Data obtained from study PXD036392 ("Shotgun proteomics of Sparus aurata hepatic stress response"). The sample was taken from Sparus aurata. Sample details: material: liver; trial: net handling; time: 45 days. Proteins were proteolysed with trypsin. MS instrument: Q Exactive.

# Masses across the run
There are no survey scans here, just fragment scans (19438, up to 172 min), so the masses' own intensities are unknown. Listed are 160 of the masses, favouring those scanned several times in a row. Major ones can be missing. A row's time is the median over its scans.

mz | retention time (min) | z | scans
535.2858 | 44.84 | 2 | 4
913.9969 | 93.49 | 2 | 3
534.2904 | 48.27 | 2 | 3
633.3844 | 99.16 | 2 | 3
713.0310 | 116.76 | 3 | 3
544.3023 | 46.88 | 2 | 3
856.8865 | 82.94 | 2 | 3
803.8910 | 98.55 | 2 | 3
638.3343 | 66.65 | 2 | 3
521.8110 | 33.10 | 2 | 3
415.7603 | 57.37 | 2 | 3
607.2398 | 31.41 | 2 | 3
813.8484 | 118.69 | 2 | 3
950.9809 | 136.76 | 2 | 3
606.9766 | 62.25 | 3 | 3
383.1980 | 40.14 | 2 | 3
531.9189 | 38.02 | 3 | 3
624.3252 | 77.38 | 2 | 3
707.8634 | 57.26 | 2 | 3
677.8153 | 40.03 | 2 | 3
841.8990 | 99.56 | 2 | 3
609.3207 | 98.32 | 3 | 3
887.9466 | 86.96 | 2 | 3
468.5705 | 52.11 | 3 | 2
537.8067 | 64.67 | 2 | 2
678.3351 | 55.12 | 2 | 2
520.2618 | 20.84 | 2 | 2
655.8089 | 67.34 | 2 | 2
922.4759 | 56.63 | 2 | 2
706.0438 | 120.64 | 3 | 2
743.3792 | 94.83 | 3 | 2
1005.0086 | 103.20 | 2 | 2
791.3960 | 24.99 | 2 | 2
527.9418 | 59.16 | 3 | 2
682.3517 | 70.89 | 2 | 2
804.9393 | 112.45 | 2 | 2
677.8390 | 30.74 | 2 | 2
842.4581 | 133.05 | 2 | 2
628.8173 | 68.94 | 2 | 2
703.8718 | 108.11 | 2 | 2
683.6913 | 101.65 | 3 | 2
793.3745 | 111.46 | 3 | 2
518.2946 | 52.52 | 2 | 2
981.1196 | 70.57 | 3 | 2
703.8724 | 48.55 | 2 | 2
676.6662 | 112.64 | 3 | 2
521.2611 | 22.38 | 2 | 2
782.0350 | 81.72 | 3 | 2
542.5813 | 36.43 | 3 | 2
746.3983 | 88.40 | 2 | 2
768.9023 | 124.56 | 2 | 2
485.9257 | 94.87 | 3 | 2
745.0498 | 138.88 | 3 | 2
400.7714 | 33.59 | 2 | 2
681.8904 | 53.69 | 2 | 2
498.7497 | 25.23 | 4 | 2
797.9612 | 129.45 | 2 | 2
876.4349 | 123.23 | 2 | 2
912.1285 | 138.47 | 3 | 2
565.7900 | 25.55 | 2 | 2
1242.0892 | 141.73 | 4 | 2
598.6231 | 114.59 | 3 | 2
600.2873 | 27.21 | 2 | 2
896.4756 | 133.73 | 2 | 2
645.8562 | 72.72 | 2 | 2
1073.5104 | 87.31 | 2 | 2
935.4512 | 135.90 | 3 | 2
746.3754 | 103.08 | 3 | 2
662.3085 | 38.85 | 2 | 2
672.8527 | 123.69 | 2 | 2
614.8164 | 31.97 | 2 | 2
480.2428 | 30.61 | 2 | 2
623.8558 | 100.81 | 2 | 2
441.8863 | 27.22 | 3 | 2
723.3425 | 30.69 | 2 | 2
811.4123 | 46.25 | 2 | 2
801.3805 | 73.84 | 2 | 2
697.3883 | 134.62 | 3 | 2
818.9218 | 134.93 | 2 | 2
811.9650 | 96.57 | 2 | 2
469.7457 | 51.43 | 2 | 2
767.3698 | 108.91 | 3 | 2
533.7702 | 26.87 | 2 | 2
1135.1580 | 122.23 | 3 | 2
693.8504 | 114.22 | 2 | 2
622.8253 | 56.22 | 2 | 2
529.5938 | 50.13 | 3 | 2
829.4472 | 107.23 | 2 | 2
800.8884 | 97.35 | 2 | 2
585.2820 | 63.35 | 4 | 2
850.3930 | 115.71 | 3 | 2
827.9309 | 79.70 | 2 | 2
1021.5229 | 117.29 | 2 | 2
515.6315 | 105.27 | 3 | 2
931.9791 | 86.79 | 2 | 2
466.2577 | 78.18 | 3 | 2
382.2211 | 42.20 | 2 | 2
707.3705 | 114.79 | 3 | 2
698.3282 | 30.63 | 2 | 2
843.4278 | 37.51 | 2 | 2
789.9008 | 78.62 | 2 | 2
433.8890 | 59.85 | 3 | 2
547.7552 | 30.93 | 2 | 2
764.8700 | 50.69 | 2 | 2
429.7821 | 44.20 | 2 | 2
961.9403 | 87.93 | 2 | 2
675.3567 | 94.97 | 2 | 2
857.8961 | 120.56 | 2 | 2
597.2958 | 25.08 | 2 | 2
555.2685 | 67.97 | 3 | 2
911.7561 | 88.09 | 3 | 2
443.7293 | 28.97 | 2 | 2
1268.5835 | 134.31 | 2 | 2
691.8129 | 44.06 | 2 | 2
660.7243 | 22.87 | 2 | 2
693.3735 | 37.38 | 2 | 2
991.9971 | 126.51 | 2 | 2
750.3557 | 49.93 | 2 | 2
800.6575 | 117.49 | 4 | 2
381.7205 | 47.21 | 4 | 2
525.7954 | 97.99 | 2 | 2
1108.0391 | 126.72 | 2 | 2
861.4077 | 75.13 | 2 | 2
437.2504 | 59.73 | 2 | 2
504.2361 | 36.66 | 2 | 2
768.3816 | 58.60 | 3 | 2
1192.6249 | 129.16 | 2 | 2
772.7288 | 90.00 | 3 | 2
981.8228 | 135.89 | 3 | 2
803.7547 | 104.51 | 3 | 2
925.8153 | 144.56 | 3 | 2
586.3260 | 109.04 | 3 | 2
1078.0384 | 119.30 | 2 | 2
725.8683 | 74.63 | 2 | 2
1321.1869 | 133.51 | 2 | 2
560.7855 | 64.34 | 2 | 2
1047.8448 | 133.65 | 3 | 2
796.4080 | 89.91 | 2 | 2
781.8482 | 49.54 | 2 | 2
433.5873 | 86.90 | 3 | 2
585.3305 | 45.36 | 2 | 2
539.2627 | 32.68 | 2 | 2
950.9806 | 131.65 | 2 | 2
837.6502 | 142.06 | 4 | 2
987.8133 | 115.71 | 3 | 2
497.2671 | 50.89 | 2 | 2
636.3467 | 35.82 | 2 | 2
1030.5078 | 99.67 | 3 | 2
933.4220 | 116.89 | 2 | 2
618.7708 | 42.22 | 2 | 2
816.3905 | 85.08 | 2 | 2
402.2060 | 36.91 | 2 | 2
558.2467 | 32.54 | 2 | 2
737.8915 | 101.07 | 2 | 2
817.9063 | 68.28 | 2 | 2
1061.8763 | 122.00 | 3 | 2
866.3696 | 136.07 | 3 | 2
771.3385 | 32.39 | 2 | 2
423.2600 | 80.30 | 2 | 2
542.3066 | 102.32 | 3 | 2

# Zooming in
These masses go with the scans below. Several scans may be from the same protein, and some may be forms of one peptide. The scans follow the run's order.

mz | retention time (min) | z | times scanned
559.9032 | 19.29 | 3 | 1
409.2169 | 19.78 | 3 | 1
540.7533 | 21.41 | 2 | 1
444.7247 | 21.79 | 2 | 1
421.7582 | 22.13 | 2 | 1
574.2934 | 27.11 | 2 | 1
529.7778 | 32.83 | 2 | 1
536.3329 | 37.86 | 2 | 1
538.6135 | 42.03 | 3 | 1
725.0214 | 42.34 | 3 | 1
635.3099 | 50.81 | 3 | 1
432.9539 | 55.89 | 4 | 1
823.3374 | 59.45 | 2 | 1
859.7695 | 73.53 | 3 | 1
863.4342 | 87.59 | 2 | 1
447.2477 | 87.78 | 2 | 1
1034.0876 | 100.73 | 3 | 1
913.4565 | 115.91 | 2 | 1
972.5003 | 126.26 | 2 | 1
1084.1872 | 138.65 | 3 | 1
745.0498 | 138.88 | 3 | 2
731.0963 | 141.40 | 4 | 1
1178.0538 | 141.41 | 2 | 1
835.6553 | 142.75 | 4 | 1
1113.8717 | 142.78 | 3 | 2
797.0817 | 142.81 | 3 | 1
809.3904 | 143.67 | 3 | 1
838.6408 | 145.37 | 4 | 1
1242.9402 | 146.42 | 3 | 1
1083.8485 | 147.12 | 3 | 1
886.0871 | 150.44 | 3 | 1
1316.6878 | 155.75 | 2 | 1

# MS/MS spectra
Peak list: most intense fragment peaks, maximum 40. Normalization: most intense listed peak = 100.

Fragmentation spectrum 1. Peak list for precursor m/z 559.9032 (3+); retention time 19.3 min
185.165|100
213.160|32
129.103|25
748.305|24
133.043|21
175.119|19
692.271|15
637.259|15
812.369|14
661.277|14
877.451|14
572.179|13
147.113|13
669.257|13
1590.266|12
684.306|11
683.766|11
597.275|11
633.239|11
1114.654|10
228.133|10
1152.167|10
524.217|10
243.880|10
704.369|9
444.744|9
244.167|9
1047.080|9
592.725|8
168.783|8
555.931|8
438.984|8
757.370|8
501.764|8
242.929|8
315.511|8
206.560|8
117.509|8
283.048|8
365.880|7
Peak assignments: [(175.119, "y1"), (524.217, "y4"), (661.277, "y5"), (748.305, "y6"), (633.239, "y10^2+"), (213.160, "b2"), (597.275, "y5-CH4SO"), (684.306, "y6-CH4SO"), (812.369, "y7-CH4SO"), (185.165, "a2"), (133.043, "C(cam) immonium")]
Peptide call: LVEAC[Carbamidomethyl]NDQSHSM[Oxidation]DR [high]
Source protein: Myotubularin-related protein 9 (MTMR9, A0A671VPJ0)

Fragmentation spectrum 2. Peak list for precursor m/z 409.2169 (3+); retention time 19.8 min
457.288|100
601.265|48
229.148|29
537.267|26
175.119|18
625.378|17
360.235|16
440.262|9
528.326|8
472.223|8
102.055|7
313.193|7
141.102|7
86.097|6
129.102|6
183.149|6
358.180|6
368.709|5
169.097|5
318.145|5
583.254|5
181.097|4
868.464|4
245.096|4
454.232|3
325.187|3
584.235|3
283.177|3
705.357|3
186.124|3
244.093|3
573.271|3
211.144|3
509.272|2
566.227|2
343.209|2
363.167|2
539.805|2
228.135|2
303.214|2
Peak assignments: [(175.119, "y1"), (303.214, "y2"), (360.235, "y3"), (457.288, "y4"), (229.148, "y4^2+"), (528.326, "y5"), (625.378, "y6"), (313.193, "y6^2+"), (868.464, "y8"), (539.805, "y10^2+"), (245.096, "b2"), (358.180, "b3"), (472.223, "b4"), (601.265, "b5"), (343.209, "y3-NH3"), (440.262, "y4-NH3"), (368.709, "y7-H2O^2+"), (181.097, "b2-CH4SO"), (537.267, "b5-CH4SO"), (583.254, "b5-H2O"), (584.235, "b5-NH3"), (705.357, "b7-CH4SO"), (573.271, "a5"), (141.102, "internal-PA-CO"), (169.097, "internal-PA"), (183.149, "internal-PI-CO"), (186.124, "internal-GK"), (211.144, "internal-PI"), (228.135, "internal-IN"), (244.093, "internal-NE"), (283.177, "internal-PGK"), (325.187, "internal-PIN"), (454.232, "internal-PINE"), (86.097, "L/I immonium"), (102.055, "E immonium")]
Peptide call: M[Oxidation]PINEPAPGKR [very high]
Source protein: 4-hydroxyphenylpyruvate dioxygenase (hpda, A0A671TRB6)

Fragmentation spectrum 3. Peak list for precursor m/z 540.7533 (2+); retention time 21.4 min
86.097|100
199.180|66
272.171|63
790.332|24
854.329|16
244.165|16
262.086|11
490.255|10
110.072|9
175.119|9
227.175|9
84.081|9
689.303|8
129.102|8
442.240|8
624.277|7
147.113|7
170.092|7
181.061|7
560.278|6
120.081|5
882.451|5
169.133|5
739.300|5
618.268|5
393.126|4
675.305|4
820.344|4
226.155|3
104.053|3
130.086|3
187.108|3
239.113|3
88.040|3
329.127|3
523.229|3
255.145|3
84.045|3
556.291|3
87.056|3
Peak assignments: [(175.119, "y1"), (523.229, "y4"), (624.277, "y5"), (739.300, "y6"), (854.329, "y7"), (227.175, "b2"), (560.278, "y5-CH4SO"), (675.305, "y6-CH4SO"), (790.332, "y7-CH4SO"), (199.180, "a2"), (86.097, "L/I immonium"), (87.056, "N immonium"), (88.040, "D immonium"), (104.053, "M immonium")]
Peptide call: LIDDTNM[Oxidation]SR [very high]
Source protein: Keratin 18a, tandem duplicate 1 (LOC115585319, A0A671U6B7) (or a close relative)
Another precursor seems to contribute: NM[Oxidation]MAAC[Carbamidomethyl]DPR/2 at m/z 541.22, with b2 262.086, y2 272.171, b3 393.126, y5 618.268, y6 689.303, y7 820.344

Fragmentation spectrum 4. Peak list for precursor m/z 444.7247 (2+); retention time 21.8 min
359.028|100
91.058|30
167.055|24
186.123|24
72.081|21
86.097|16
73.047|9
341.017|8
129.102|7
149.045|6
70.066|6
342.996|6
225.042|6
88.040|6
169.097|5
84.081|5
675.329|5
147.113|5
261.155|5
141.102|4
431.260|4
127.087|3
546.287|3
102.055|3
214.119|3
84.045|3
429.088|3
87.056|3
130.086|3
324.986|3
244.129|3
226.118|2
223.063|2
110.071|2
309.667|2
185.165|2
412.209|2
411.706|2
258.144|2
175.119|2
Peak assignments: [(147.113, "y1"), (261.155, "y2"), (431.260, "y4"), (546.287, "y5"), (675.329, "y6"), (214.119, "b2"), (129.102, "y1-H2O"), (130.086, "y1-NH3"), (244.129, "y2-NH3"), (87.056, "a1"), (186.123, "a2"), (72.081, "V immonium"), (84.045, "E-H2O immonium"), (84.081, "K-NH3 immonium"), (86.097, "L/I immonium"), (88.040, "D immonium"), (102.055, "E immonium")]
Peptide call: NVEDGLNK [very high]
Source protein: 1,4-alpha-glucan branching enzyme (GBE1, A0A671V463)

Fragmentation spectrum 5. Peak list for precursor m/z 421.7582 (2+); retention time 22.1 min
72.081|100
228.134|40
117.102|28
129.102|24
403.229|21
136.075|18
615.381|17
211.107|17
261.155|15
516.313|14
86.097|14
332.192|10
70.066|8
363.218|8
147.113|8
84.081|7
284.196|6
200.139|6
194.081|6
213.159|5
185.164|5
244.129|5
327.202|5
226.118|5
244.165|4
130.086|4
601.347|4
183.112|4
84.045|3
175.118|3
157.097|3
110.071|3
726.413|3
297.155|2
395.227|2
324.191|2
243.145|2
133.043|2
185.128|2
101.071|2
Peak assignments: [(147.113, "y1"), (261.155, "y2"), (332.192, "y3"), (403.229, "y4"), (516.313, "y5"), (615.381, "y6"), (228.134, "b2"), (327.202, "b3"), (129.102, "y1-H2O"), (130.086, "y1-NH3"), (243.145, "y2-H2O"), (244.129, "y2-NH3"), (726.413, "y7-NH3"), (211.107, "b2-NH3"), (200.139, "a2"), (185.128, "internal-IA"), (185.164, "internal-VI-CO"), (213.159, "internal-VI"), (284.196, "internal-VIA"), (72.081, "V immonium"), (84.045, "Q-NH3 immonium"), (84.081, "K-NH3 immonium"), (86.097, "L/I immonium"), (101.071, "Q immonium")]
Peptide call: VQVIAANK [very high]
Source protein: 60S ribosomal protein L18a (RPL18A, A0A671WMB1)

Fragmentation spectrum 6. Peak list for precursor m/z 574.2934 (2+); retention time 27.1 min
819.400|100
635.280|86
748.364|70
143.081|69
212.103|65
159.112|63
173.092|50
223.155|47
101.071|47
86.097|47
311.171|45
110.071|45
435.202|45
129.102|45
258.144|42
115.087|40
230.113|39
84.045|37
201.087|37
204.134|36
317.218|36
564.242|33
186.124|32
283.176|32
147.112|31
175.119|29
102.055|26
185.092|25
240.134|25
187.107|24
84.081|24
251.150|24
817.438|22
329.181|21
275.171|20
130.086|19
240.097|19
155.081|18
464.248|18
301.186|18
Peak assignments: [(147.112, "y1"), (275.171, "y2"), (435.202, "y3"), (564.242, "y4"), (635.280, "y5"), (748.364, "y6"), (819.400, "y7"), (143.081, "b2"), (230.113, "b3"), (329.181, "b4"), (129.102, "y1-H2O"), (130.086, "y1-NH3"), (258.144, "y2-NH3"), (212.103, "b3-H2O"), (311.171, "b4-H2O"), (115.087, "a2"), (301.186, "a4"), (159.112, "internal-SV-CO"), (173.092, "internal-AE-CO"), (187.107, "internal-SV"), (201.087, "internal-AE"), (84.045, "E-H2O immonium"), (84.081, "K-NH3 immonium"), (86.097, "L/I immonium"), (101.071, "Q immonium"), (102.055, "E immonium")]
Peptide call: AASVALAEC[Carbamidomethyl]QK [very high]
Source protein: Mitochondrial amidoxime reducing component 1 (marc1, A0A671WUN7)

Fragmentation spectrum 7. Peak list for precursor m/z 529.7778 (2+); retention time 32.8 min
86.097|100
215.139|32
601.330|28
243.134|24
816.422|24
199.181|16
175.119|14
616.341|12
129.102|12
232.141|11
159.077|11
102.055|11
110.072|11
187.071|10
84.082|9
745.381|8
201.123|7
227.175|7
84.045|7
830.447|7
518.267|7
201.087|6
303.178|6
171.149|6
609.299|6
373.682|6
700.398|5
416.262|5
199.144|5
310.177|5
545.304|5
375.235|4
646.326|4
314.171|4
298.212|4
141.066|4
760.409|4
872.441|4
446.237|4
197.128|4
Peak assignments: [(175.119, "y1"), (303.178, "y2"), (416.262, "y3"), (545.304, "y4"), (616.341, "y5"), (745.381, "y6"), (816.422, "y7"), (243.134, "b2"), (314.171, "b3"), (215.139, "a2"), (201.087, "internal-EA"), (84.045, "E-H2O immonium"), (86.097, "L/I immonium"), (102.055, "E immonium")]
Peptide call: IEAEAELQR [very high]
Source protein: Major vault protein (MVP, A0A671WGR6)

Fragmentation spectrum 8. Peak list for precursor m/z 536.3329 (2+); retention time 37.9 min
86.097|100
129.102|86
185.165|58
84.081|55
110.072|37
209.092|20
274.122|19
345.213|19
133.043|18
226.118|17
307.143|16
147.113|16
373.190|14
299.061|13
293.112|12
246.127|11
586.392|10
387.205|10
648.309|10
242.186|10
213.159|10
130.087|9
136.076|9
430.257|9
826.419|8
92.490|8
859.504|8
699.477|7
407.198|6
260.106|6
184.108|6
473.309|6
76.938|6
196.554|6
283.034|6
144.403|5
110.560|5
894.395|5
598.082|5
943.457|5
Peak assignments: [(147.113, "y1"), (345.213, "y3"), (473.309, "y4"), (586.392, "y5"), (699.477, "y6"), (859.504, "y7"), (430.257, "y7^2+"), (213.159, "b2"), (373.190, "b3"), (129.102, "y1-H2O"), (130.087, "y1-NH3"), (185.165, "a2"), (387.205, "internal-C[Carbamidomethyl]LL"), (84.081, "K-NH3 immonium"), (86.097, "L/I immonium"), (133.043, "C(cam) immonium")]
Peptide call: IVC[Carbamidomethyl]LLKPTK [very high]
Source protein: Cellular retinoic acid-binding protein 1 (rbp5, A0A671WK85)

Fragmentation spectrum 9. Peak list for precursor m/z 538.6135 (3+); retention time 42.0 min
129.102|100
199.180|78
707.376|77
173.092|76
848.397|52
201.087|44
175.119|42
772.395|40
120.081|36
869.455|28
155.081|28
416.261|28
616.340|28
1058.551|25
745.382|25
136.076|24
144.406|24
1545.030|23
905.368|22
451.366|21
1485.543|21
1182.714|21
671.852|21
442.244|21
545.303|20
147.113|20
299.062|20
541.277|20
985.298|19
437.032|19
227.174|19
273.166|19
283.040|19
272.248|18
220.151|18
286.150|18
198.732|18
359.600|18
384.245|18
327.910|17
Relative to scan 7, the neutral mass is about 555.28 Da heavier. The peaks in common include that scan's y1, y3, y4, y5 and y6.
Peak assignments: [(175.119, "y1"), (416.261, "y3"), (545.303, "y4"), (616.340, "y5"), (745.382, "y6"), (1058.551, "y9"), (671.852, "y11^2+"), (707.376, "y12^2+"), (201.087, "b2"), (286.150, "y2-NH3"), (173.092, "a2")]
Peptide call: AEAQRIEAEAELQR [very high]
Source protein: Major vault protein (MVP, A0A671WGR6)

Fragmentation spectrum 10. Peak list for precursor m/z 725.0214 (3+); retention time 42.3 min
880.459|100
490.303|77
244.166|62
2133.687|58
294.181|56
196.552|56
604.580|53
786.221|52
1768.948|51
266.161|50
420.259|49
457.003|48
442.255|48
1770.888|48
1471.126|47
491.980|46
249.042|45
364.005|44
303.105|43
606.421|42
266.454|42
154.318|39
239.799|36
Peak assignments: [(244.166, "y2"), (880.459, "y7"), (266.161, "b2")]
Peptide call: HKPVSNQVEC[Carbamidomethyl]NPYFTQPK [low]
Source protein: NADP-dependent oxidoreductase domain-containing protein (LOC115587196, A0A671YX22), if the peptide is right

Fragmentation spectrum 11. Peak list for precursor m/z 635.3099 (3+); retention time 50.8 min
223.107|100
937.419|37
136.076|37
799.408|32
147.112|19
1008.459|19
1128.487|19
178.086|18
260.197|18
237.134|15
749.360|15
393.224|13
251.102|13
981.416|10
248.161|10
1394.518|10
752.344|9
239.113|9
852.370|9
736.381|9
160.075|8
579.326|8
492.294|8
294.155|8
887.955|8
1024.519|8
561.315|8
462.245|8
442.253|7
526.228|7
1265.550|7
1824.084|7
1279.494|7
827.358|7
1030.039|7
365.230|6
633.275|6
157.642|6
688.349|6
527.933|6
Peak assignments: [(147.112, "y1"), (248.161, "y2"), (749.360, "y6"), (937.419, "y8"), (1008.459, "y9"), (237.134, "b2"), (294.155, "b3"), (393.224, "b4"), (492.294, "b5"), (579.326, "b6"), (799.408, "b8"), (1024.519, "b11"), (561.315, "b6-H2O"), (365.230, "a4"), (223.107, "internal-SY-CO"), (251.102, "internal-SY"), (136.076, "Y immonium")]
Peptide call: VHGVVSYGPAGMC[Carbamidomethyl]NQVTK [very high]
Source protein: Elastase-1-like (LOC115570425, A0A671XNM8)

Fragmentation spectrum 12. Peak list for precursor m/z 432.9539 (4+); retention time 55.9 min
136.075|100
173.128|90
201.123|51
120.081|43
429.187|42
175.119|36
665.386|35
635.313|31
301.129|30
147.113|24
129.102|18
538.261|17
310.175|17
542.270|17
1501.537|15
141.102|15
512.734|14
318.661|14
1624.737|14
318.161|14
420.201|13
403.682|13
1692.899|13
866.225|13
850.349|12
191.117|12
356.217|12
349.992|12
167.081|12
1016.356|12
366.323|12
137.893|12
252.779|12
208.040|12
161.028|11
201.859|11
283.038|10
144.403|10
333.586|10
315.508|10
Peak assignments: [(175.119, "y1"), (420.201, "y3"), (403.682, "y6^2+"), (512.734, "y8^2+"), (301.129, "b2"), (429.187, "b3"), (542.270, "b4"), (120.081, "F immonium"), (136.075, "Y immonium")]
Peptide call: YHQLYAFDRDMNR [very high]
Source protein: 1,4-alpha-glucan branching enzyme (GBE1, A0A671V463)

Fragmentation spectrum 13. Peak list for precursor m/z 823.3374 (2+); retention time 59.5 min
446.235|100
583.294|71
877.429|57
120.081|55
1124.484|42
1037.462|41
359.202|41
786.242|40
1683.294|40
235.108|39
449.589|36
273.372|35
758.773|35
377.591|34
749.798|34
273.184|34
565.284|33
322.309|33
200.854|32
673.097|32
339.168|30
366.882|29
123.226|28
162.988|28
Peak assignments: [(359.202, "y3"), (446.235, "y4"), (583.294, "y5"), (877.429, "y7"), (1037.462, "y8"), (1124.484, "y9"), (749.798, "y13^2+"), (565.284, "y5-H2O"), (235.108, "a2"), (120.081, "F immonium")]
Peptide call: FDGSDSC[Carbamidomethyl]FFHSSPR [very high]
Source protein: 1,4-alpha-glucan branching enzyme (GBE1, A0A671V463)

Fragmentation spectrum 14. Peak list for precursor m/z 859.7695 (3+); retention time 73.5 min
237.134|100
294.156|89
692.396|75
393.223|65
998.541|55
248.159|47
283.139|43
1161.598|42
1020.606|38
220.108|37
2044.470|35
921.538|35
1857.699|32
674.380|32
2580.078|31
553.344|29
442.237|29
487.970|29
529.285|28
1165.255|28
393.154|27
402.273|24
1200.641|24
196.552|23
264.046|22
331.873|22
Against scan 11, the neutral mass is about 673.38 Da heavier. Shared peaks include that scan's b2, b3, b4 and y2.
Peak assignments: [(248.159, "y2"), (692.396, "y6"), (921.538, "y8"), (1020.606, "y9"), (237.134, "b2"), (294.156, "b3"), (393.223, "b4"), (674.380, "y6-H2O"), (283.139, "internal-GPAG")]
Peptide call: VHGVVSYGPAGMC[Carbamidomethyl]NQVTKPTVFTK [high]
Source protein: Elastase-1-like (LOC115570425, A0A671XNM8)

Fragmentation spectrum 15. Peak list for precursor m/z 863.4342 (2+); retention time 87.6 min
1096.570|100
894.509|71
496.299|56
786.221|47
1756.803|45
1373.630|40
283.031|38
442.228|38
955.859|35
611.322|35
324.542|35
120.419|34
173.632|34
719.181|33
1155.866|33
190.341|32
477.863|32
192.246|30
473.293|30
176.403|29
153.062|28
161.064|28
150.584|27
Peak assignments: [(496.299, "y4"), (611.322, "y5"), (894.509, "y8"), (1096.570, "y10")]
Peptide call: IC[Carbamidomethyl]DQISDAVLDAHLR [high]
Source protein: S-adenosylmethionine synthase (MAT1A, A0A671YP32)

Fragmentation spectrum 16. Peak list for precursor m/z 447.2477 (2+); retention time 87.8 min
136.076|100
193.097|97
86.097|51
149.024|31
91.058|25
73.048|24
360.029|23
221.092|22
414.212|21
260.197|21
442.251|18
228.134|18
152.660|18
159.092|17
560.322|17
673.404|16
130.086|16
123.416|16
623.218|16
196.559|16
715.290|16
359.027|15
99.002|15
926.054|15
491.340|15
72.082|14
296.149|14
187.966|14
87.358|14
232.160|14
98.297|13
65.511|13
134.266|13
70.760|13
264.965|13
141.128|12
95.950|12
Peak assignments: [(260.197, "y2"), (560.322, "y4"), (673.404, "y5"), (221.092, "b2"), (130.086, "y1-NH3"), (193.097, "a2"), (228.134, "internal-IN"), (414.212, "internal-INW"), (86.097, "L/I immonium"), (136.076, "Y immonium"), (159.092, "W immonium")]
Peptide call: GYINWLK [high]
Source protein: Neutral cholesterol ester hydrolase 1 (nceh1a, A0A671WPV2)

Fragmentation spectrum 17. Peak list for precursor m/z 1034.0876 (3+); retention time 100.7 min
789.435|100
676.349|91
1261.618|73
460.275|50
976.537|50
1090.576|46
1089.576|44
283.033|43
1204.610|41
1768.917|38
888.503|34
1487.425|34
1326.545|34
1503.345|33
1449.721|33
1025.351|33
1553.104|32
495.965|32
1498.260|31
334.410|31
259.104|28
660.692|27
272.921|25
Peak assignments: [(460.275, "y4"), (676.349, "y6"), (789.435, "y7"), (888.503, "y8"), (1089.576, "y11"), (1204.610, "y12"), (1261.618, "y13"), (1090.576, "y11 iso1")]
Peptide call: YNNC[Carbamidomethyl]C[Carbamidomethyl]SDYADLC[Carbamidomethyl]DSTGDGGSVITDAEIK [high]
Source protein: Uridylate-specific endoribonuclease (ENDOU, A0A671TIF3)

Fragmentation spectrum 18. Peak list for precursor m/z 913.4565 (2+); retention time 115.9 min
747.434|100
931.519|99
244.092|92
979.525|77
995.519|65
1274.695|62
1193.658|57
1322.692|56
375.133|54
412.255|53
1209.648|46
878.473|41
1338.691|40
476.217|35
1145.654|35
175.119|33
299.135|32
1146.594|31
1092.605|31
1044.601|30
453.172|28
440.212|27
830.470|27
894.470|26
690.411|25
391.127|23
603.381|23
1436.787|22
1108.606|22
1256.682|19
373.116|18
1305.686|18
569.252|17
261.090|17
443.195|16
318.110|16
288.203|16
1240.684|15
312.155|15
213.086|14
Peak assignments: [(175.119, "y1"), (288.203, "y2"), (603.381, "y5"), (690.411, "y6"), (747.434, "y7"), (878.473, "y8"), (979.525, "y9"), (1092.605, "y10"), (1193.658, "y11"), (1322.692, "y12"), (244.092, "b3"), (391.127, "b4"), (373.116, "b4-H2O"), (440.212, "b5-CH4SO"), (569.252, "b6-CH4SO")]
Peptide call: GGEM[Oxidation]IETLTMGSTTLIR [moderate] / GGEMIETLTM[Oxidation]GSTTLIR [very low]
Source protein: Fatty acid-binding protein, liver-type (Q4QY75)

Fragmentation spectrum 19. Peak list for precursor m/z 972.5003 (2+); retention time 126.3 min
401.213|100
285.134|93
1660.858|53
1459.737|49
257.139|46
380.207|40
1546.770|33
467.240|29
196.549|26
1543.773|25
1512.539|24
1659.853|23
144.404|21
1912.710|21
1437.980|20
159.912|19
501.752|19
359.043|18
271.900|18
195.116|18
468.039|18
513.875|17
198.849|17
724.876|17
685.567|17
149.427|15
Peak assignments: [(401.213, "y3"), (1459.737, "y13"), (1546.770, "y14"), (1659.853, "y15"), (285.134, "b2"), (1543.773, "b14"), (380.207, "b3-H2O"), (467.240, "b4-H2O"), (257.139, "a2")]
Peptide call: HFLSPEVLASYAIDPER [high]
Source protein: Neutral cholesterol ester hydrolase 1 (nceh1a, A0A671WPV2)

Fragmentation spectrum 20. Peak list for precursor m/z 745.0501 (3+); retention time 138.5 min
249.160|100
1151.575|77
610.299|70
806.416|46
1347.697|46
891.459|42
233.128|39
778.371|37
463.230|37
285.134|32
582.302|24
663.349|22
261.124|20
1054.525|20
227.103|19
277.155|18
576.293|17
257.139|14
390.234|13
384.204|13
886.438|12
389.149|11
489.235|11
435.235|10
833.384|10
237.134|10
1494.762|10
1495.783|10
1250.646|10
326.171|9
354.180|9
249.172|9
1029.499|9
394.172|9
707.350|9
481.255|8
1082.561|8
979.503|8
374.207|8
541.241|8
Peak assignments: [(390.234, "y4"), (663.349, "y6"), (778.371, "y7"), (891.459, "y8"), (1054.525, "y9"), (1151.575, "y10"), (576.293, "y10^2+"), (1250.646, "y11"), (1347.697, "y12"), (1494.762, "y13"), (707.350, "y18^3+"), (277.155, "b2"), (374.207, "b3"), (886.438, "b7"), (1082.561, "b9"), (249.160, "a2"), (227.103, "internal-PE"), (233.128, "internal-YP-CO"), (237.134, "internal-VH"), (257.139, "internal-HF-CO"), (261.124, "internal-YP"), (285.134, "internal-HF"), (326.171, "internal-PEV"), (384.204, "internal-VHF"), (389.149, "internal-LDC[Carbamidomethyl]"), (463.230, "internal-PEVH"), (481.255, "internal-VHFP"), (489.235, "internal-YPEV"), (610.299, "internal-PEVHF")]
Peptide call: LYPEVHFPVPYLDC[Carbamidomethyl]LATAK [very high]
Source protein: Neutral cholesterol ester hydrolase 1 (nceh1a, A0A671WPV2)

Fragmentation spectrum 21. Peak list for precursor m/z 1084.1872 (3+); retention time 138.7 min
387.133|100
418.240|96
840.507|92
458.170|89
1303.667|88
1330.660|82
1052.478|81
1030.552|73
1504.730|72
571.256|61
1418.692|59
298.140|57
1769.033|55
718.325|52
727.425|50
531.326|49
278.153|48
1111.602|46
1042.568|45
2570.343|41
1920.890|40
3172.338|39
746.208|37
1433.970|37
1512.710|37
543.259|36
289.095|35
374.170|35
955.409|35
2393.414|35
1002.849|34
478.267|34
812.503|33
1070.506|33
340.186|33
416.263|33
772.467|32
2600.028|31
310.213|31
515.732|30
Peak assignments: [(418.240, "y4"), (531.326, "y5"), (772.467, "y7"), (1030.552, "y9"), (1303.667, "y11"), (1418.692, "y12"), (1920.890, "y16"), (727.425, "b6"), (840.507, "b7"), (1042.568, "b9"), (1330.660, "b11"), (374.170, "internal-PFE")]
Peptide call: FRPNIVISDC[Carbamidomethyl]QPFEEDSWEELQIGSVR [high]
Source protein: Mitochondrial amidoxime reducing component 1 (marc1, A0A671WUN7)

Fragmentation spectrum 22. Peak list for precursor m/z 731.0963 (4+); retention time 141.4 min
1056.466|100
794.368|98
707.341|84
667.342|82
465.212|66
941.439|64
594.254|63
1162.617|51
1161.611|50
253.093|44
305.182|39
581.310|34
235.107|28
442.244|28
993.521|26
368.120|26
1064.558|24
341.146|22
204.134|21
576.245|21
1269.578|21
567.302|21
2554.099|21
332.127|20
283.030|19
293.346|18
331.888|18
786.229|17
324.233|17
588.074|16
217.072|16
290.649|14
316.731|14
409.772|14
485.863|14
Peak assignments: [(204.134, "y2"), (305.182, "y3"), (465.212, "y4"), (594.254, "y5"), (707.341, "y6"), (794.368, "y7"), (941.439, "y8"), (1056.466, "y9"), (1269.578, "y12"), (253.093, "b2"), (368.120, "b3"), (567.302, "b10^2+"), (667.342, "b12^2+"), (576.245, "b5-NH3"), (235.107, "internal-FS"), (332.127, "internal-AEM")]
Peptide call: DHDKPISQVLAEMTSGGVDFSLEC[Carbamidomethyl]TGK [very high]
Source protein: Alcohol dehydrogenase 1-like (LOC115566408, A0A671WYC0)

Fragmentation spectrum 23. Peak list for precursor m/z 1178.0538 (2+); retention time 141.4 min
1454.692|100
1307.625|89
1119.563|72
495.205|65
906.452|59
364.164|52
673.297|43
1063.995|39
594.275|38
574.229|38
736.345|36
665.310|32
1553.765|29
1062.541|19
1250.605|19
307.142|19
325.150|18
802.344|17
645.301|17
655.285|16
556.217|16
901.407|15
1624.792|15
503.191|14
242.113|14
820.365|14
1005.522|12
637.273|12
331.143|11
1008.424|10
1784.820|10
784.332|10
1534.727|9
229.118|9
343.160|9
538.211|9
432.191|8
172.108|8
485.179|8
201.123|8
Peak assignments: [(307.142, "y2"), (364.164, "y3"), (495.205, "y4"), (594.275, "y5"), (665.310, "y6"), (736.345, "y7"), (906.452, "y9"), (1005.522, "y10"), (1062.541, "y11"), (1119.563, "y12"), (1250.605, "y13"), (1307.625, "y14"), (1454.692, "y15"), (1553.765, "y16"), (1624.792, "y17"), (1784.820, "y18"), (1063.995, "y22^2+"), (229.118, "b2"), (802.344, "b8"), (901.407, "b9"), (784.332, "b8-H2O"), (201.123, "a2"), (242.113, "internal-PGS"), (331.143, "internal-C[Carbamidomethyl]AV"), (343.160, "internal-PGST"), (432.191, "internal-TC[Carbamidomethyl]AV"), (503.191, "internal-PGSTC[Carbamidomethyl]"), (574.229, "internal-PGSTC[Carbamidomethyl]A")]
Peptide call: VEPGSTC[Carbamidomethyl]AVFGMGGVGLAAVMGC[Carbamidomethyl]K [very high]
Source protein: Alcohol dehydrogenase 1-like (LOC115566408, A0A671WYC0)

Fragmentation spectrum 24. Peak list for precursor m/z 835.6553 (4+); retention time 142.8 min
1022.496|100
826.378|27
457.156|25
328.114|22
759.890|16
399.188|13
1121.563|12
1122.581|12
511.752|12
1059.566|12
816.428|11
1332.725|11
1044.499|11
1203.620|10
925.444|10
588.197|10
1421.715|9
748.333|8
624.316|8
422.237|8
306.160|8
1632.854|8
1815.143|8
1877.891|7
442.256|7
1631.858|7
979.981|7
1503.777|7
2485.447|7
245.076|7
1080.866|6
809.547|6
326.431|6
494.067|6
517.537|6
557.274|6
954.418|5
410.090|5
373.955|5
Peak assignments: [(624.316, "y4"), (826.378, "y6"), (925.444, "y7"), (1022.496, "y8"), (511.752, "y8^2+"), (1121.563, "y9"), (422.237, "b5"), (1332.725, "b13"), (1503.777, "b15"), (1631.858, "b16"), (816.428, "b16^2+"), (979.981, "b19^2+"), (1044.499, "b20^2+"), (245.076, "internal-DE"), (328.114, "internal-PDD"), (399.188, "internal-PVSD"), (457.156, "internal-PDDE"), (588.197, "internal-PDDEM"), (748.333, "internal-PVSDWY"), (1632.854, "b16 iso1")]
Peptide call: LPPGGLSFIDHVVGNQPDDEMVPVSDWYQK [high]
Source protein: 4-hydroxyphenylpyruvate dioxygenase (hpda, A0A671TRB6)

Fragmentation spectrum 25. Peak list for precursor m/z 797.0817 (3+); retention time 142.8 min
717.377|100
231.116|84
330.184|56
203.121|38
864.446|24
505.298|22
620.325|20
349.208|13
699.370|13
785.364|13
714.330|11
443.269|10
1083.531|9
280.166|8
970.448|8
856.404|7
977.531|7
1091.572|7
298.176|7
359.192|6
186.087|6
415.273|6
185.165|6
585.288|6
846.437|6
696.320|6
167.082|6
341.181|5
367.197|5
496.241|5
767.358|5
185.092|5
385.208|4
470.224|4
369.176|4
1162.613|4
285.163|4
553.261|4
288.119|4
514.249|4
Peak assignments: none made
Peptide call: unassigned

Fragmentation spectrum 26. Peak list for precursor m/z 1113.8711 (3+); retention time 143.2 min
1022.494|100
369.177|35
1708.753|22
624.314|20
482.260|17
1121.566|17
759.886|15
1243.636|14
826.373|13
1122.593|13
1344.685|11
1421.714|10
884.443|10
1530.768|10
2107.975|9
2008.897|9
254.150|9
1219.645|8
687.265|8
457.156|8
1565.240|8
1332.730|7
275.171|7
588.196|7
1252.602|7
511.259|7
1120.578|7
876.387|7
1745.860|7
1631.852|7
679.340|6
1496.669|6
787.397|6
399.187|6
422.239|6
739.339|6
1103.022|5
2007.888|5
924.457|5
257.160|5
Same neutral mass as scan 24, at another charge and at about the same time. The peaks in common include that scan's b5, b13, b16, y4, y6, y8 and y9.
Peak assignments: [(275.171, "y2"), (624.314, "y4"), (739.339, "y5"), (826.373, "y6"), (1022.494, "y8"), (1121.566, "y9"), (1252.602, "y10"), (1496.669, "y12"), (1708.753, "y14"), (2007.888, "y17"), (1565.240, "y28^2+"), (422.239, "b5"), (1332.730, "b13"), (1631.852, "b16"), (257.160, "y2-H2O"), (399.187, "internal-PVSD"), (457.156, "internal-PDDE"), (588.196, "internal-PDDEM"), (687.265, "internal-PDDEMV"), (2008.897, "y17 iso1")]
Peptide call: LPPGGLSFIDHVVGNQPDDEMVPVSDWYQK [high]
Source protein: 4-hydroxyphenylpyruvate dioxygenase (hpda, A0A671TRB6)

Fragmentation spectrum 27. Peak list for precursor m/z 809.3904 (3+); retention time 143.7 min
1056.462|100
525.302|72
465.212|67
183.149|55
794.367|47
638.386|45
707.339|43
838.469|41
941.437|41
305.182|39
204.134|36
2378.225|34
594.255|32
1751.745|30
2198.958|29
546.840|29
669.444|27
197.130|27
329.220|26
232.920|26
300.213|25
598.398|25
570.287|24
Against scan 22, the neutral mass is about 495.21 Da lighter. Recurring here: that scan's y2, y3, y4, y5, y6, y7, y8 and y9.
Peak assignments: [(204.134, "y2"), (305.182, "y3"), (465.212, "y4"), (594.255, "y5"), (707.339, "y6"), (794.367, "y7"), (941.437, "y8"), (1056.462, "y9"), (525.302, "b5"), (638.386, "b6"), (838.469, "b8"), (183.149, "a2")]
Peptide call: PISQVLAEMTSGGVDFSLEC[Carbamidomethyl]TGK [very high]
Source protein: Alcohol dehydrogenase 1-like (LOC115566408, A0A671WYC0)

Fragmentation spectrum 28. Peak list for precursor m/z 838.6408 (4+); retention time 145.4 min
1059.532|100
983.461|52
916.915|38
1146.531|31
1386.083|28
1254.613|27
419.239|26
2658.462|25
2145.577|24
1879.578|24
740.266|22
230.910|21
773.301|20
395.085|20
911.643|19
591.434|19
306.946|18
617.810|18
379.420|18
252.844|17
Peak assignments: [(419.239, "y3"), (1059.532, "y8"), (983.461, "b10"), (1146.531, "b11")]
Peptide call: LLTHSMGGEGYLNFMGNEFGHPEWLDFPR [low]
Source protein: 1,4-alpha-glucan branching enzyme (GBE1, A0A671V463), if the peptide is right

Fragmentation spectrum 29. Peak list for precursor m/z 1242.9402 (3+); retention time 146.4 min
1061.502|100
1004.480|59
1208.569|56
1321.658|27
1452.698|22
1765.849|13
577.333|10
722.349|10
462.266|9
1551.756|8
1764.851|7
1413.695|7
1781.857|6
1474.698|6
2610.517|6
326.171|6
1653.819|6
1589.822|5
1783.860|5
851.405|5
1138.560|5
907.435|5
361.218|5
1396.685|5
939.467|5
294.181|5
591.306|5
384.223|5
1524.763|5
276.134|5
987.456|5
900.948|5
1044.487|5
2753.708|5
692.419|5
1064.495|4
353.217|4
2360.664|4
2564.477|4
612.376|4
Peak assignments: [(361.218, "y3"), (462.266, "y4"), (591.306, "y5"), (722.349, "y6"), (907.435, "y8"), (1004.480, "y9"), (1061.502, "y10"), (1208.569, "y11"), (1321.658, "y12"), (1452.698, "y13"), (1551.756, "y14"), (1781.857, "y16"), (1413.695, "b14"), (987.456, "y9-NH3"), (1044.487, "y10-NH3"), (1764.851, "y16-NH3"), (1396.685, "b14-NH3"), (1524.763, "b16-NH3"), (276.134, "internal-QF"), (326.171, "internal-PID"), (353.217, "internal-PALA"), (1765.849, "y16-NH3 iso1")]
Peptide call: QKPALASGGPIDMFGAQFETEVMLFGPGQMETSVR [high]
Source protein: 3-hydroxyanthranilate 3,4-dioxygenase (HAAO, A0A671V7P0)

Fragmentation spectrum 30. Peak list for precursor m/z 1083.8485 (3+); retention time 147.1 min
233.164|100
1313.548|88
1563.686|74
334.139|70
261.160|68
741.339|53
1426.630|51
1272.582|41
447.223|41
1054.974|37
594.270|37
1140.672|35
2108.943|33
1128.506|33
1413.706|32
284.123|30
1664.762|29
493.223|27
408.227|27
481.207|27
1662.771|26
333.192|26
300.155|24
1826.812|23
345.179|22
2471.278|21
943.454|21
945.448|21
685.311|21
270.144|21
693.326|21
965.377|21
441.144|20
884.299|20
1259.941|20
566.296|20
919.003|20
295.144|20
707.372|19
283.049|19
Peak assignments: [(333.192, "y2"), (493.223, "y3"), (594.270, "y4"), (741.339, "y5"), (1313.548, "y11"), (1426.630, "y12"), (1563.686, "y13"), (1662.771, "y14"), (2108.943, "y18"), (1054.974, "y18^2+"), (1128.506, "y19^2+"), (261.160, "b2"), (408.227, "b3"), (707.372, "b6"), (233.164, "a2"), (284.123, "internal-PDA"), (295.144, "internal-FF"), (300.155, "internal-GEI"), (334.139, "internal-FGE"), (447.223, "internal-FGEI"), (481.207, "internal-FFGE")]
Peptide call: LFFGEISTVFPDAYVHLGGDEVDFTC[Carbamidomethyl]WK [high]
Source protein: Beta-hexosaminidase (HEXB, A0A671W3X0)

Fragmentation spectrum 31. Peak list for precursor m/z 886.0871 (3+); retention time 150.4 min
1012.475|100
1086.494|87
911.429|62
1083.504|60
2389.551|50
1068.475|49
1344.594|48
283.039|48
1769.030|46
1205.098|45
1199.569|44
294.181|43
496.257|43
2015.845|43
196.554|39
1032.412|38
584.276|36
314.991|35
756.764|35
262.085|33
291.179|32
Peak assignments: [(294.181, "y2"), (496.257, "y4"), (911.429, "y8"), (1012.475, "y9"), (1083.504, "y10"), (1344.594, "y12"), (1086.494, "b11"), (1199.569, "b12"), (584.276, "y11-NH3^2+"), (1068.475, "b11-H2O"), (262.085, "internal-C[Carbamidomethyl]T")]
Peptide call: GAGTDEDVLVEILC[Carbamidomethyl]TATNSDVAMFK [high]
Source protein: Annexin (anxa13, A0A671X5Q3)

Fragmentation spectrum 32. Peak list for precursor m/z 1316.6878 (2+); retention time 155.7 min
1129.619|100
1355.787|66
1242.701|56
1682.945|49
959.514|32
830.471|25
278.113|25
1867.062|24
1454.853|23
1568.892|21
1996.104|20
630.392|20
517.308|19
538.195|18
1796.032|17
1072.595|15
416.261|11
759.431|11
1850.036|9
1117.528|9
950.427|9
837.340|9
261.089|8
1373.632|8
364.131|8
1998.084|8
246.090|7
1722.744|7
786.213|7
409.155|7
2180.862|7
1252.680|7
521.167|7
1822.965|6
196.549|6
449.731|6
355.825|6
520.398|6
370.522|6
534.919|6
Peak assignments: [(416.261, "y3"), (517.308, "y4"), (630.392, "y5"), (759.431, "y6"), (830.471, "y7"), (959.514, "y8"), (1072.595, "y9"), (1129.619, "y10"), (1242.701, "y11"), (1355.787, "y12"), (1454.853, "y13"), (1568.892, "y14"), (1682.945, "y15"), (1796.032, "y16"), (1867.062, "y17"), (1996.104, "y18"), (278.113, "b2"), (409.155, "b3"), (538.195, "b4"), (837.340, "b7"), (950.427, "b8"), (1850.036, "y17-NH3"), (261.089, "b2-NH3"), (521.167, "b4-NH3"), (1373.632, "b12-NH3"), (246.090, "internal-NM")]
Peptide call: YNMEVEALNNVLLGLEAELTQLR [very high]
Source protein: Keratin 18a, tandem duplicate 1 (LOC115585319, A0A671U6B7) (or a close relative)

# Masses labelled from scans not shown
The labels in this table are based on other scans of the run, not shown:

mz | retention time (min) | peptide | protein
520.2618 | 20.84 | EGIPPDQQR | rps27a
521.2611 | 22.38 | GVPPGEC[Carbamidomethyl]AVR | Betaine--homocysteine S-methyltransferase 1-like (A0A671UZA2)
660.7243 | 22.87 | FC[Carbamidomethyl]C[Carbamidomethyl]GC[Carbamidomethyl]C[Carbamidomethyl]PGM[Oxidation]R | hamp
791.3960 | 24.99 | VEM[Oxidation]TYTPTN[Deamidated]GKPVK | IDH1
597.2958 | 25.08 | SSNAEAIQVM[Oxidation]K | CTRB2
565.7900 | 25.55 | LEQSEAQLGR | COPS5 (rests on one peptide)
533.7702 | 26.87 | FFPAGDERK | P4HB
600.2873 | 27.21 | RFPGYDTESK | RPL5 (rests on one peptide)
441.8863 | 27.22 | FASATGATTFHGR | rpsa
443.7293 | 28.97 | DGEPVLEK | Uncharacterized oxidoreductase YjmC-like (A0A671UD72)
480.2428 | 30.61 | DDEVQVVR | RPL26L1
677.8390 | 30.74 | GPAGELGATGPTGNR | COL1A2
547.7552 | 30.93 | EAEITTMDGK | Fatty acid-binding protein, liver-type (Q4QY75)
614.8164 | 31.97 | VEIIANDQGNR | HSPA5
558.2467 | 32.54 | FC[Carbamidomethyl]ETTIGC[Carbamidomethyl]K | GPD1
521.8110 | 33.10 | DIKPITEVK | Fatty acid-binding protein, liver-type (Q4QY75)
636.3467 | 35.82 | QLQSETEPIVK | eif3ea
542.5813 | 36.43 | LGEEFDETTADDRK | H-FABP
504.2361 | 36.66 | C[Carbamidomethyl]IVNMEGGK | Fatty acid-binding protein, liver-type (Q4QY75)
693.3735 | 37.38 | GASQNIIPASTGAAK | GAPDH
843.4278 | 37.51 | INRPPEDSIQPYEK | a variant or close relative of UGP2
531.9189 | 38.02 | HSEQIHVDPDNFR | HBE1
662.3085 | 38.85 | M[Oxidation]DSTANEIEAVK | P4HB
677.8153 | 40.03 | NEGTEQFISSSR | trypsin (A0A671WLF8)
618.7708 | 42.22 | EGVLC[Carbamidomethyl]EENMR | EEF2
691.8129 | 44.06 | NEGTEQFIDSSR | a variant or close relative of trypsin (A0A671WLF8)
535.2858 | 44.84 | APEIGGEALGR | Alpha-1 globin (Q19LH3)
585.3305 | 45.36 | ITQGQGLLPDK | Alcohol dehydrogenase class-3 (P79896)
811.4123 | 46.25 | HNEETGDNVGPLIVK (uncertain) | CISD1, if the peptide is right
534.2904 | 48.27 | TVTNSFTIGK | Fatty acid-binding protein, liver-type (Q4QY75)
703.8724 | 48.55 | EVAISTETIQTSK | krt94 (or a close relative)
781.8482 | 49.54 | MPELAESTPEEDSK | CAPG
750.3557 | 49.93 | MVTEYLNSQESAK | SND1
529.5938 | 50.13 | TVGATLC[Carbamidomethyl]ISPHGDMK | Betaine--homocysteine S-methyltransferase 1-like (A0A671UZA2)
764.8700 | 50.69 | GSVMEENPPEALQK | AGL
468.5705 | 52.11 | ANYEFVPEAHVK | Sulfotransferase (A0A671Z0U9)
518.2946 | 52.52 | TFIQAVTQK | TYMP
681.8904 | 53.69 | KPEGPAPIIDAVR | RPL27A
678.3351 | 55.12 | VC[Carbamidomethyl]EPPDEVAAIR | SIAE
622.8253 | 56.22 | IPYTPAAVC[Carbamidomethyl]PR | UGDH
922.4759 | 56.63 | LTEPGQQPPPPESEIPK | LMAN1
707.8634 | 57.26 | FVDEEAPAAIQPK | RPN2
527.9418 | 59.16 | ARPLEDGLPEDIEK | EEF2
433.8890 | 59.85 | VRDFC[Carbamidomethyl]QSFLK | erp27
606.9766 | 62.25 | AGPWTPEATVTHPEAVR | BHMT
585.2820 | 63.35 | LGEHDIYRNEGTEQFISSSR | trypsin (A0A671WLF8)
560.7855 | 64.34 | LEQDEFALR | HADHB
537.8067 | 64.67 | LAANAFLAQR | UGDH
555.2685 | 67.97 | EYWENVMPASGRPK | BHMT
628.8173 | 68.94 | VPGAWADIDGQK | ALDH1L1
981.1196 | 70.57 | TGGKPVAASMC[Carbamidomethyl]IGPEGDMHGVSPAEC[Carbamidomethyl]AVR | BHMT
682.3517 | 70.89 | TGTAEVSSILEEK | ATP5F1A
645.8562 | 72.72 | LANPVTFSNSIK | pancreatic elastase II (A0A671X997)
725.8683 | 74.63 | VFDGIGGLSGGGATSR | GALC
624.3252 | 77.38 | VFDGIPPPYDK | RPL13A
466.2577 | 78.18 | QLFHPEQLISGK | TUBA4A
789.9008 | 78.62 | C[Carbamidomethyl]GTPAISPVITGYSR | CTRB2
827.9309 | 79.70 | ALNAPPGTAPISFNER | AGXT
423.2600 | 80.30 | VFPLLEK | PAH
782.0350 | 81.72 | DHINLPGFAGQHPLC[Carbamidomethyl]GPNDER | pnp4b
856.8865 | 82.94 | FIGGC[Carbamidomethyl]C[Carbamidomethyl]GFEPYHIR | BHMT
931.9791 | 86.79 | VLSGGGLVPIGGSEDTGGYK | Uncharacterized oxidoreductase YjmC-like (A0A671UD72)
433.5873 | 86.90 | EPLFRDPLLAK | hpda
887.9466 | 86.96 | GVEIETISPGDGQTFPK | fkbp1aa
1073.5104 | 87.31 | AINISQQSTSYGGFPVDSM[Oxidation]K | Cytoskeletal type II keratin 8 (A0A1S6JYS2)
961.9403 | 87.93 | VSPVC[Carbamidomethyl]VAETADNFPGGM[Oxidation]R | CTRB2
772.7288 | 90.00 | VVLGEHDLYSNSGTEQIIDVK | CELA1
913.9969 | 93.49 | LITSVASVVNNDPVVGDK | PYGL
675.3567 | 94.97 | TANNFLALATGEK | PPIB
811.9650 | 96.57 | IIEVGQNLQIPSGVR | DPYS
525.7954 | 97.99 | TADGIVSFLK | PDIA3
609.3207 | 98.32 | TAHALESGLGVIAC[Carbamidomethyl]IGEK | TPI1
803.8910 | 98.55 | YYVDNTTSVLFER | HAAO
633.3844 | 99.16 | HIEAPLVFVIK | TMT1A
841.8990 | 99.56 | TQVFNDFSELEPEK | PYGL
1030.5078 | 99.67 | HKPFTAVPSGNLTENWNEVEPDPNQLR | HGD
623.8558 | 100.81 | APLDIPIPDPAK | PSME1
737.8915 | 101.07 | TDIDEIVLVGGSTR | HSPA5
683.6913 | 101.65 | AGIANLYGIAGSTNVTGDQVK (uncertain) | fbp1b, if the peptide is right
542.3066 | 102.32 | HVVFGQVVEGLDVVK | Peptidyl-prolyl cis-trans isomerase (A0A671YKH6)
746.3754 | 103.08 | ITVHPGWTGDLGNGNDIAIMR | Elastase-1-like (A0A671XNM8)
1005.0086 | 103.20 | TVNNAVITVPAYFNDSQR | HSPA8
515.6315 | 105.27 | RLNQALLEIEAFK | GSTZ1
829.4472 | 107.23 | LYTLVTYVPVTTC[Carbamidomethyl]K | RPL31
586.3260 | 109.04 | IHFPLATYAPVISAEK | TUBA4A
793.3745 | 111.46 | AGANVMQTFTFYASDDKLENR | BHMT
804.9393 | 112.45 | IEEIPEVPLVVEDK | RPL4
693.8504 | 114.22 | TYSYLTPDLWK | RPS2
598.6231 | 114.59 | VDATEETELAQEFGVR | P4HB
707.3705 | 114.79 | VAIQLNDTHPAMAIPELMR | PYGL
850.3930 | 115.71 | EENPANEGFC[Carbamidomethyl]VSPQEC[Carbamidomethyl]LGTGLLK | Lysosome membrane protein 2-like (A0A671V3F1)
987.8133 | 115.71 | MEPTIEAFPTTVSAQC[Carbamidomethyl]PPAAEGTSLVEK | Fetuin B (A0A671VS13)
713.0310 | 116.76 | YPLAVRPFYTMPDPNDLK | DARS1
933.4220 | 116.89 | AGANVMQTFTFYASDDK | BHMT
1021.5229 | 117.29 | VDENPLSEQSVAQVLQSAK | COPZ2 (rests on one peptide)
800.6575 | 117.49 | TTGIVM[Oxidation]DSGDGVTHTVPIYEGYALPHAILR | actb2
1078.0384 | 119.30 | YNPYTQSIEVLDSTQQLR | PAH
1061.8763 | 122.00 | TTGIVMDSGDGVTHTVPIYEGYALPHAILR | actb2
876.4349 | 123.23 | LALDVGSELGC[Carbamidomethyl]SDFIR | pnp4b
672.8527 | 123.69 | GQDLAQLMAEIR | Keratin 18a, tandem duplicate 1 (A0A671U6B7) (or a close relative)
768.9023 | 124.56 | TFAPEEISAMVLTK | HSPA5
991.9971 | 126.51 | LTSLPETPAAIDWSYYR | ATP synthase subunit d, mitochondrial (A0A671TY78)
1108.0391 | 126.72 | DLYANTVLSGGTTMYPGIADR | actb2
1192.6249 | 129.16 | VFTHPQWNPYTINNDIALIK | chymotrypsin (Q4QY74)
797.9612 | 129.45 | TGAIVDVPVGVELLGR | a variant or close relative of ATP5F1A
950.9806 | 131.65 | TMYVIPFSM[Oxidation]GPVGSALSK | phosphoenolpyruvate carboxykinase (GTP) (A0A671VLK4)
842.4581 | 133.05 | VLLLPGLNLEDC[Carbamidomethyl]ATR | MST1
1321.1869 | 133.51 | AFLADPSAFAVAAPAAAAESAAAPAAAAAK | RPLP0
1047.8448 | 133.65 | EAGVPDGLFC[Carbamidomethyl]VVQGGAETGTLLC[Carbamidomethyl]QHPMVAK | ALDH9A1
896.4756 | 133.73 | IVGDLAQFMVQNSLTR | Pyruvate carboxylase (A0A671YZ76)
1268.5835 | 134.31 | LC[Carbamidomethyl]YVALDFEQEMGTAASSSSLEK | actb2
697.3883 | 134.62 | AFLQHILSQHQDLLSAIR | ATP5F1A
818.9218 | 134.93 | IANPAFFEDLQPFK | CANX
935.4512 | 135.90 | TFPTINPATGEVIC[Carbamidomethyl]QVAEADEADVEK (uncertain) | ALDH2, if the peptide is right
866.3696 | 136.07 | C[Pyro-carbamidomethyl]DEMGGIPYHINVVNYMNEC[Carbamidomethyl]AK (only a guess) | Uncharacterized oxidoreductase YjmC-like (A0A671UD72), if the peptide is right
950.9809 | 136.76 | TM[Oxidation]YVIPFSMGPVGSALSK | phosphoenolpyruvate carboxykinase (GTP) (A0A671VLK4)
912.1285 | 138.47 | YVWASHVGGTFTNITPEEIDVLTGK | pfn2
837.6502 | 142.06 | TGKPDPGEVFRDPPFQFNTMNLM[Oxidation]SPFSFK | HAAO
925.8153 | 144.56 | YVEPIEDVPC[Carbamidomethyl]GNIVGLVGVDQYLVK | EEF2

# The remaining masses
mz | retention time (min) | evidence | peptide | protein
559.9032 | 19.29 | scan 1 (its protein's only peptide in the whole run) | LVEAC[Carbamidomethyl]NDQSHSM[Oxidation]DR | MTMR9 (rests on one peptide)
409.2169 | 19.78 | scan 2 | M[Oxidation]PINEPAPGKR | hpda
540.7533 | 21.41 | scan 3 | LIDDTNM[Oxidation]SR | Keratin 18a, tandem duplicate 1 (A0A671U6B7) (or a close relative)
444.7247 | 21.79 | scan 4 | NVEDGLNK | GBE1
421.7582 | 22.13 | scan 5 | VQVIAANK | RPL18A
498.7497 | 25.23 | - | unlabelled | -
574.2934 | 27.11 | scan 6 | AASVALAEC[Carbamidomethyl]QK | marc1
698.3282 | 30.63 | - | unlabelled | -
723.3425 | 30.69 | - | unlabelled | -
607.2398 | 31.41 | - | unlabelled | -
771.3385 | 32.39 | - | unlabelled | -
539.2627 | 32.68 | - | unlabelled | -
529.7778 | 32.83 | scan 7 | IEAEAELQR | MVP
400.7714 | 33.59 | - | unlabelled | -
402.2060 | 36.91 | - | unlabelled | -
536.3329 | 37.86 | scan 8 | IVC[Carbamidomethyl]LLKPTK | rbp5
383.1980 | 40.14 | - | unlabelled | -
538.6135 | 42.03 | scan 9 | AEAQRIEAEAELQR | MVP
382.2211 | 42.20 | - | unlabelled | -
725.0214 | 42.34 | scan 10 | HKPVSNQVEC[Carbamidomethyl]NPYFTQPK (uncertain) | NADP-dependent oxidoreductase domain-containing protein (A0A671YX22), if the peptide is right
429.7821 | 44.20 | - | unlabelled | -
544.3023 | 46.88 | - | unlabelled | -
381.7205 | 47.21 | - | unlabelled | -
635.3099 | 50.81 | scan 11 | VHGVVSYGPAGMC[Carbamidomethyl]NQVTK | Elastase-1-like (A0A671XNM8)
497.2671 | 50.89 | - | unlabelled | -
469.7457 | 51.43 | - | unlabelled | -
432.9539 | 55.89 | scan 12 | YHQLYAFDRDMNR | GBE1
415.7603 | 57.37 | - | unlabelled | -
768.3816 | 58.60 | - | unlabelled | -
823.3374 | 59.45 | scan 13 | FDGSDSC[Carbamidomethyl]FFHSSPR | GBE1
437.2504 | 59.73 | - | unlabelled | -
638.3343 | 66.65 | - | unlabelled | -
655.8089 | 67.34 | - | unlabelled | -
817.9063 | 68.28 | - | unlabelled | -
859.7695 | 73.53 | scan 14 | VHGVVSYGPAGMC[Carbamidomethyl]NQVTKPTVFTK | Elastase-1-like (A0A671XNM8)
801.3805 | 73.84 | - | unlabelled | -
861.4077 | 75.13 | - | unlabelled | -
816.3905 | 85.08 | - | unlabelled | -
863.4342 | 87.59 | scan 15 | IC[Carbamidomethyl]DQISDAVLDAHLR | MAT1A
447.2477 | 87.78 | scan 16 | GYINWLK | nceh1a
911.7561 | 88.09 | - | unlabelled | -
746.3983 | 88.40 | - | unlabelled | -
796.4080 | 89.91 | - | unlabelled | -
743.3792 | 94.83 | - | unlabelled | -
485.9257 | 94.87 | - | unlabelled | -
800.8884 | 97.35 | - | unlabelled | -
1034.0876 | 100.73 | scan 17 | YNNC[Carbamidomethyl]C[Carbamidomethyl]SDYADLC[Carbamidomethyl]DSTGDGGSVITDAEIK | ENDOU
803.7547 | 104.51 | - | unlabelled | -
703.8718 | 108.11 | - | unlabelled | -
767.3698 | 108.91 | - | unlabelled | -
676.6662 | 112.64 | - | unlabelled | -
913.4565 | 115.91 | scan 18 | GGEM[Oxidation]IETLTMGSTTLIR (site uncertain) | Fatty acid-binding protein, liver-type (Q4QY75)
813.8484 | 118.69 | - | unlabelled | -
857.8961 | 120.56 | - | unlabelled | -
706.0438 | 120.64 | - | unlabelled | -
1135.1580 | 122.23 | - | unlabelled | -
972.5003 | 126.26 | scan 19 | HFLSPEVLASYAIDPER | nceh1a
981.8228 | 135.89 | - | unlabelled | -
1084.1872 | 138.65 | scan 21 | FRPNIVISDC[Carbamidomethyl]QPFEEDSWEELQIGSVR | marc1
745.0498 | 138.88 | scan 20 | LYPEVHFPVPYLDC[Carbamidomethyl]LATAK | nceh1a
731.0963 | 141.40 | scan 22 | DHDKPISQVLAEMTSGGVDFSLEC[Carbamidomethyl]TGK | Alcohol dehydrogenase 1-like (A0A671WYC0)
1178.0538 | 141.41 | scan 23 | VEPGSTC[Carbamidomethyl]AVFGMGGVGLAAVMGC[Carbamidomethyl]K | Alcohol dehydrogenase 1-like (A0A671WYC0)
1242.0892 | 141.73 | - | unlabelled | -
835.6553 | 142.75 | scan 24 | LPPGGLSFIDHVVGNQPDDEMVPVSDWYQK | hpda
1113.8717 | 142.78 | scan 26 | LPPGGLSFIDHVVGNQPDDEMVPVSDWYQK | hpda
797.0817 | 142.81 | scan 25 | unlabelled | -
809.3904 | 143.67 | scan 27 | PISQVLAEMTSGGVDFSLEC[Carbamidomethyl]TGK | Alcohol dehydrogenase 1-like (A0A671WYC0)
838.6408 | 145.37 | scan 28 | LLTHSMGGEGYLNFMGNEFGHPEWLDFPR (uncertain) | GBE1, if the peptide is right
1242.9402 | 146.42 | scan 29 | QKPALASGGPIDMFGAQFETEVMLFGPGQMETSVR | HAAO
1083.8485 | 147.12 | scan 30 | LFFGEISTVFPDAYVHLGGDEVDFTC[Carbamidomethyl]WK | HEXB
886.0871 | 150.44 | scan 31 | GAGTDEDVLVEILC[Carbamidomethyl]TATNSDVAMFK | anxa13
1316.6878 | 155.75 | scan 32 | YNMEVEALNNVLLGLEAELTQLR | Keratin 18a, tandem duplicate 1 (A0A671U6B7) (or a close relative)

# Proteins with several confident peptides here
- Scans 2, 24 and 26: 2 peptides of 4-hydroxyphenylpyruvate dioxygenase (hpda, A0A671TRB6). These scans cover residues 174-203 and 239-249 of its 395 residues.
- Scans 3 and 32: 2 peptides of Keratin 18a, tandem duplicate 1 (LOC115585319, A0A671U6B7). These scans cover residues 189-197 and 332-354 of its 427 residues.
- Scans 4, 12 and 13: 3 peptides of 1,4-alpha-glucan branching enzyme (GBE1, A0A671V463). These scans cover residues 280-301 and 562-574 of its 689 residues. Scan 28 may belong here too.
- Scans 6 and 21: 2 peptides of Mitochondrial amidoxime reducing component 1 (marc1, A0A671WUN7). These scans cover residues 63-73 and 229-255 of its 329 residues.
- Scans 7 and 9: 2 peptides of Major vault protein (MVP, A0A671WGR6). These scans cover residues 769-782 of its 882 residues.
- Scans 11 and 14: 2 peptides of Elastase-1-like (LOC115570425, A0A671XNM8). These scans cover residues 244-267 of its 279 residues.
- Scans 16, 19 and 20: 3 peptides of Neutral cholesterol ester hydrolase 1 (nceh1a, A0A671WPV2). These scans cover residues 159-194 and 406-412 of its 415 residues.
- Scans 22, 23 and 27: 3 peptides of Alcohol dehydrogenase 1-like (LOC115566408, A0A671WYC0). These scans cover residues 222-245 and 278-304 of its 409 residues.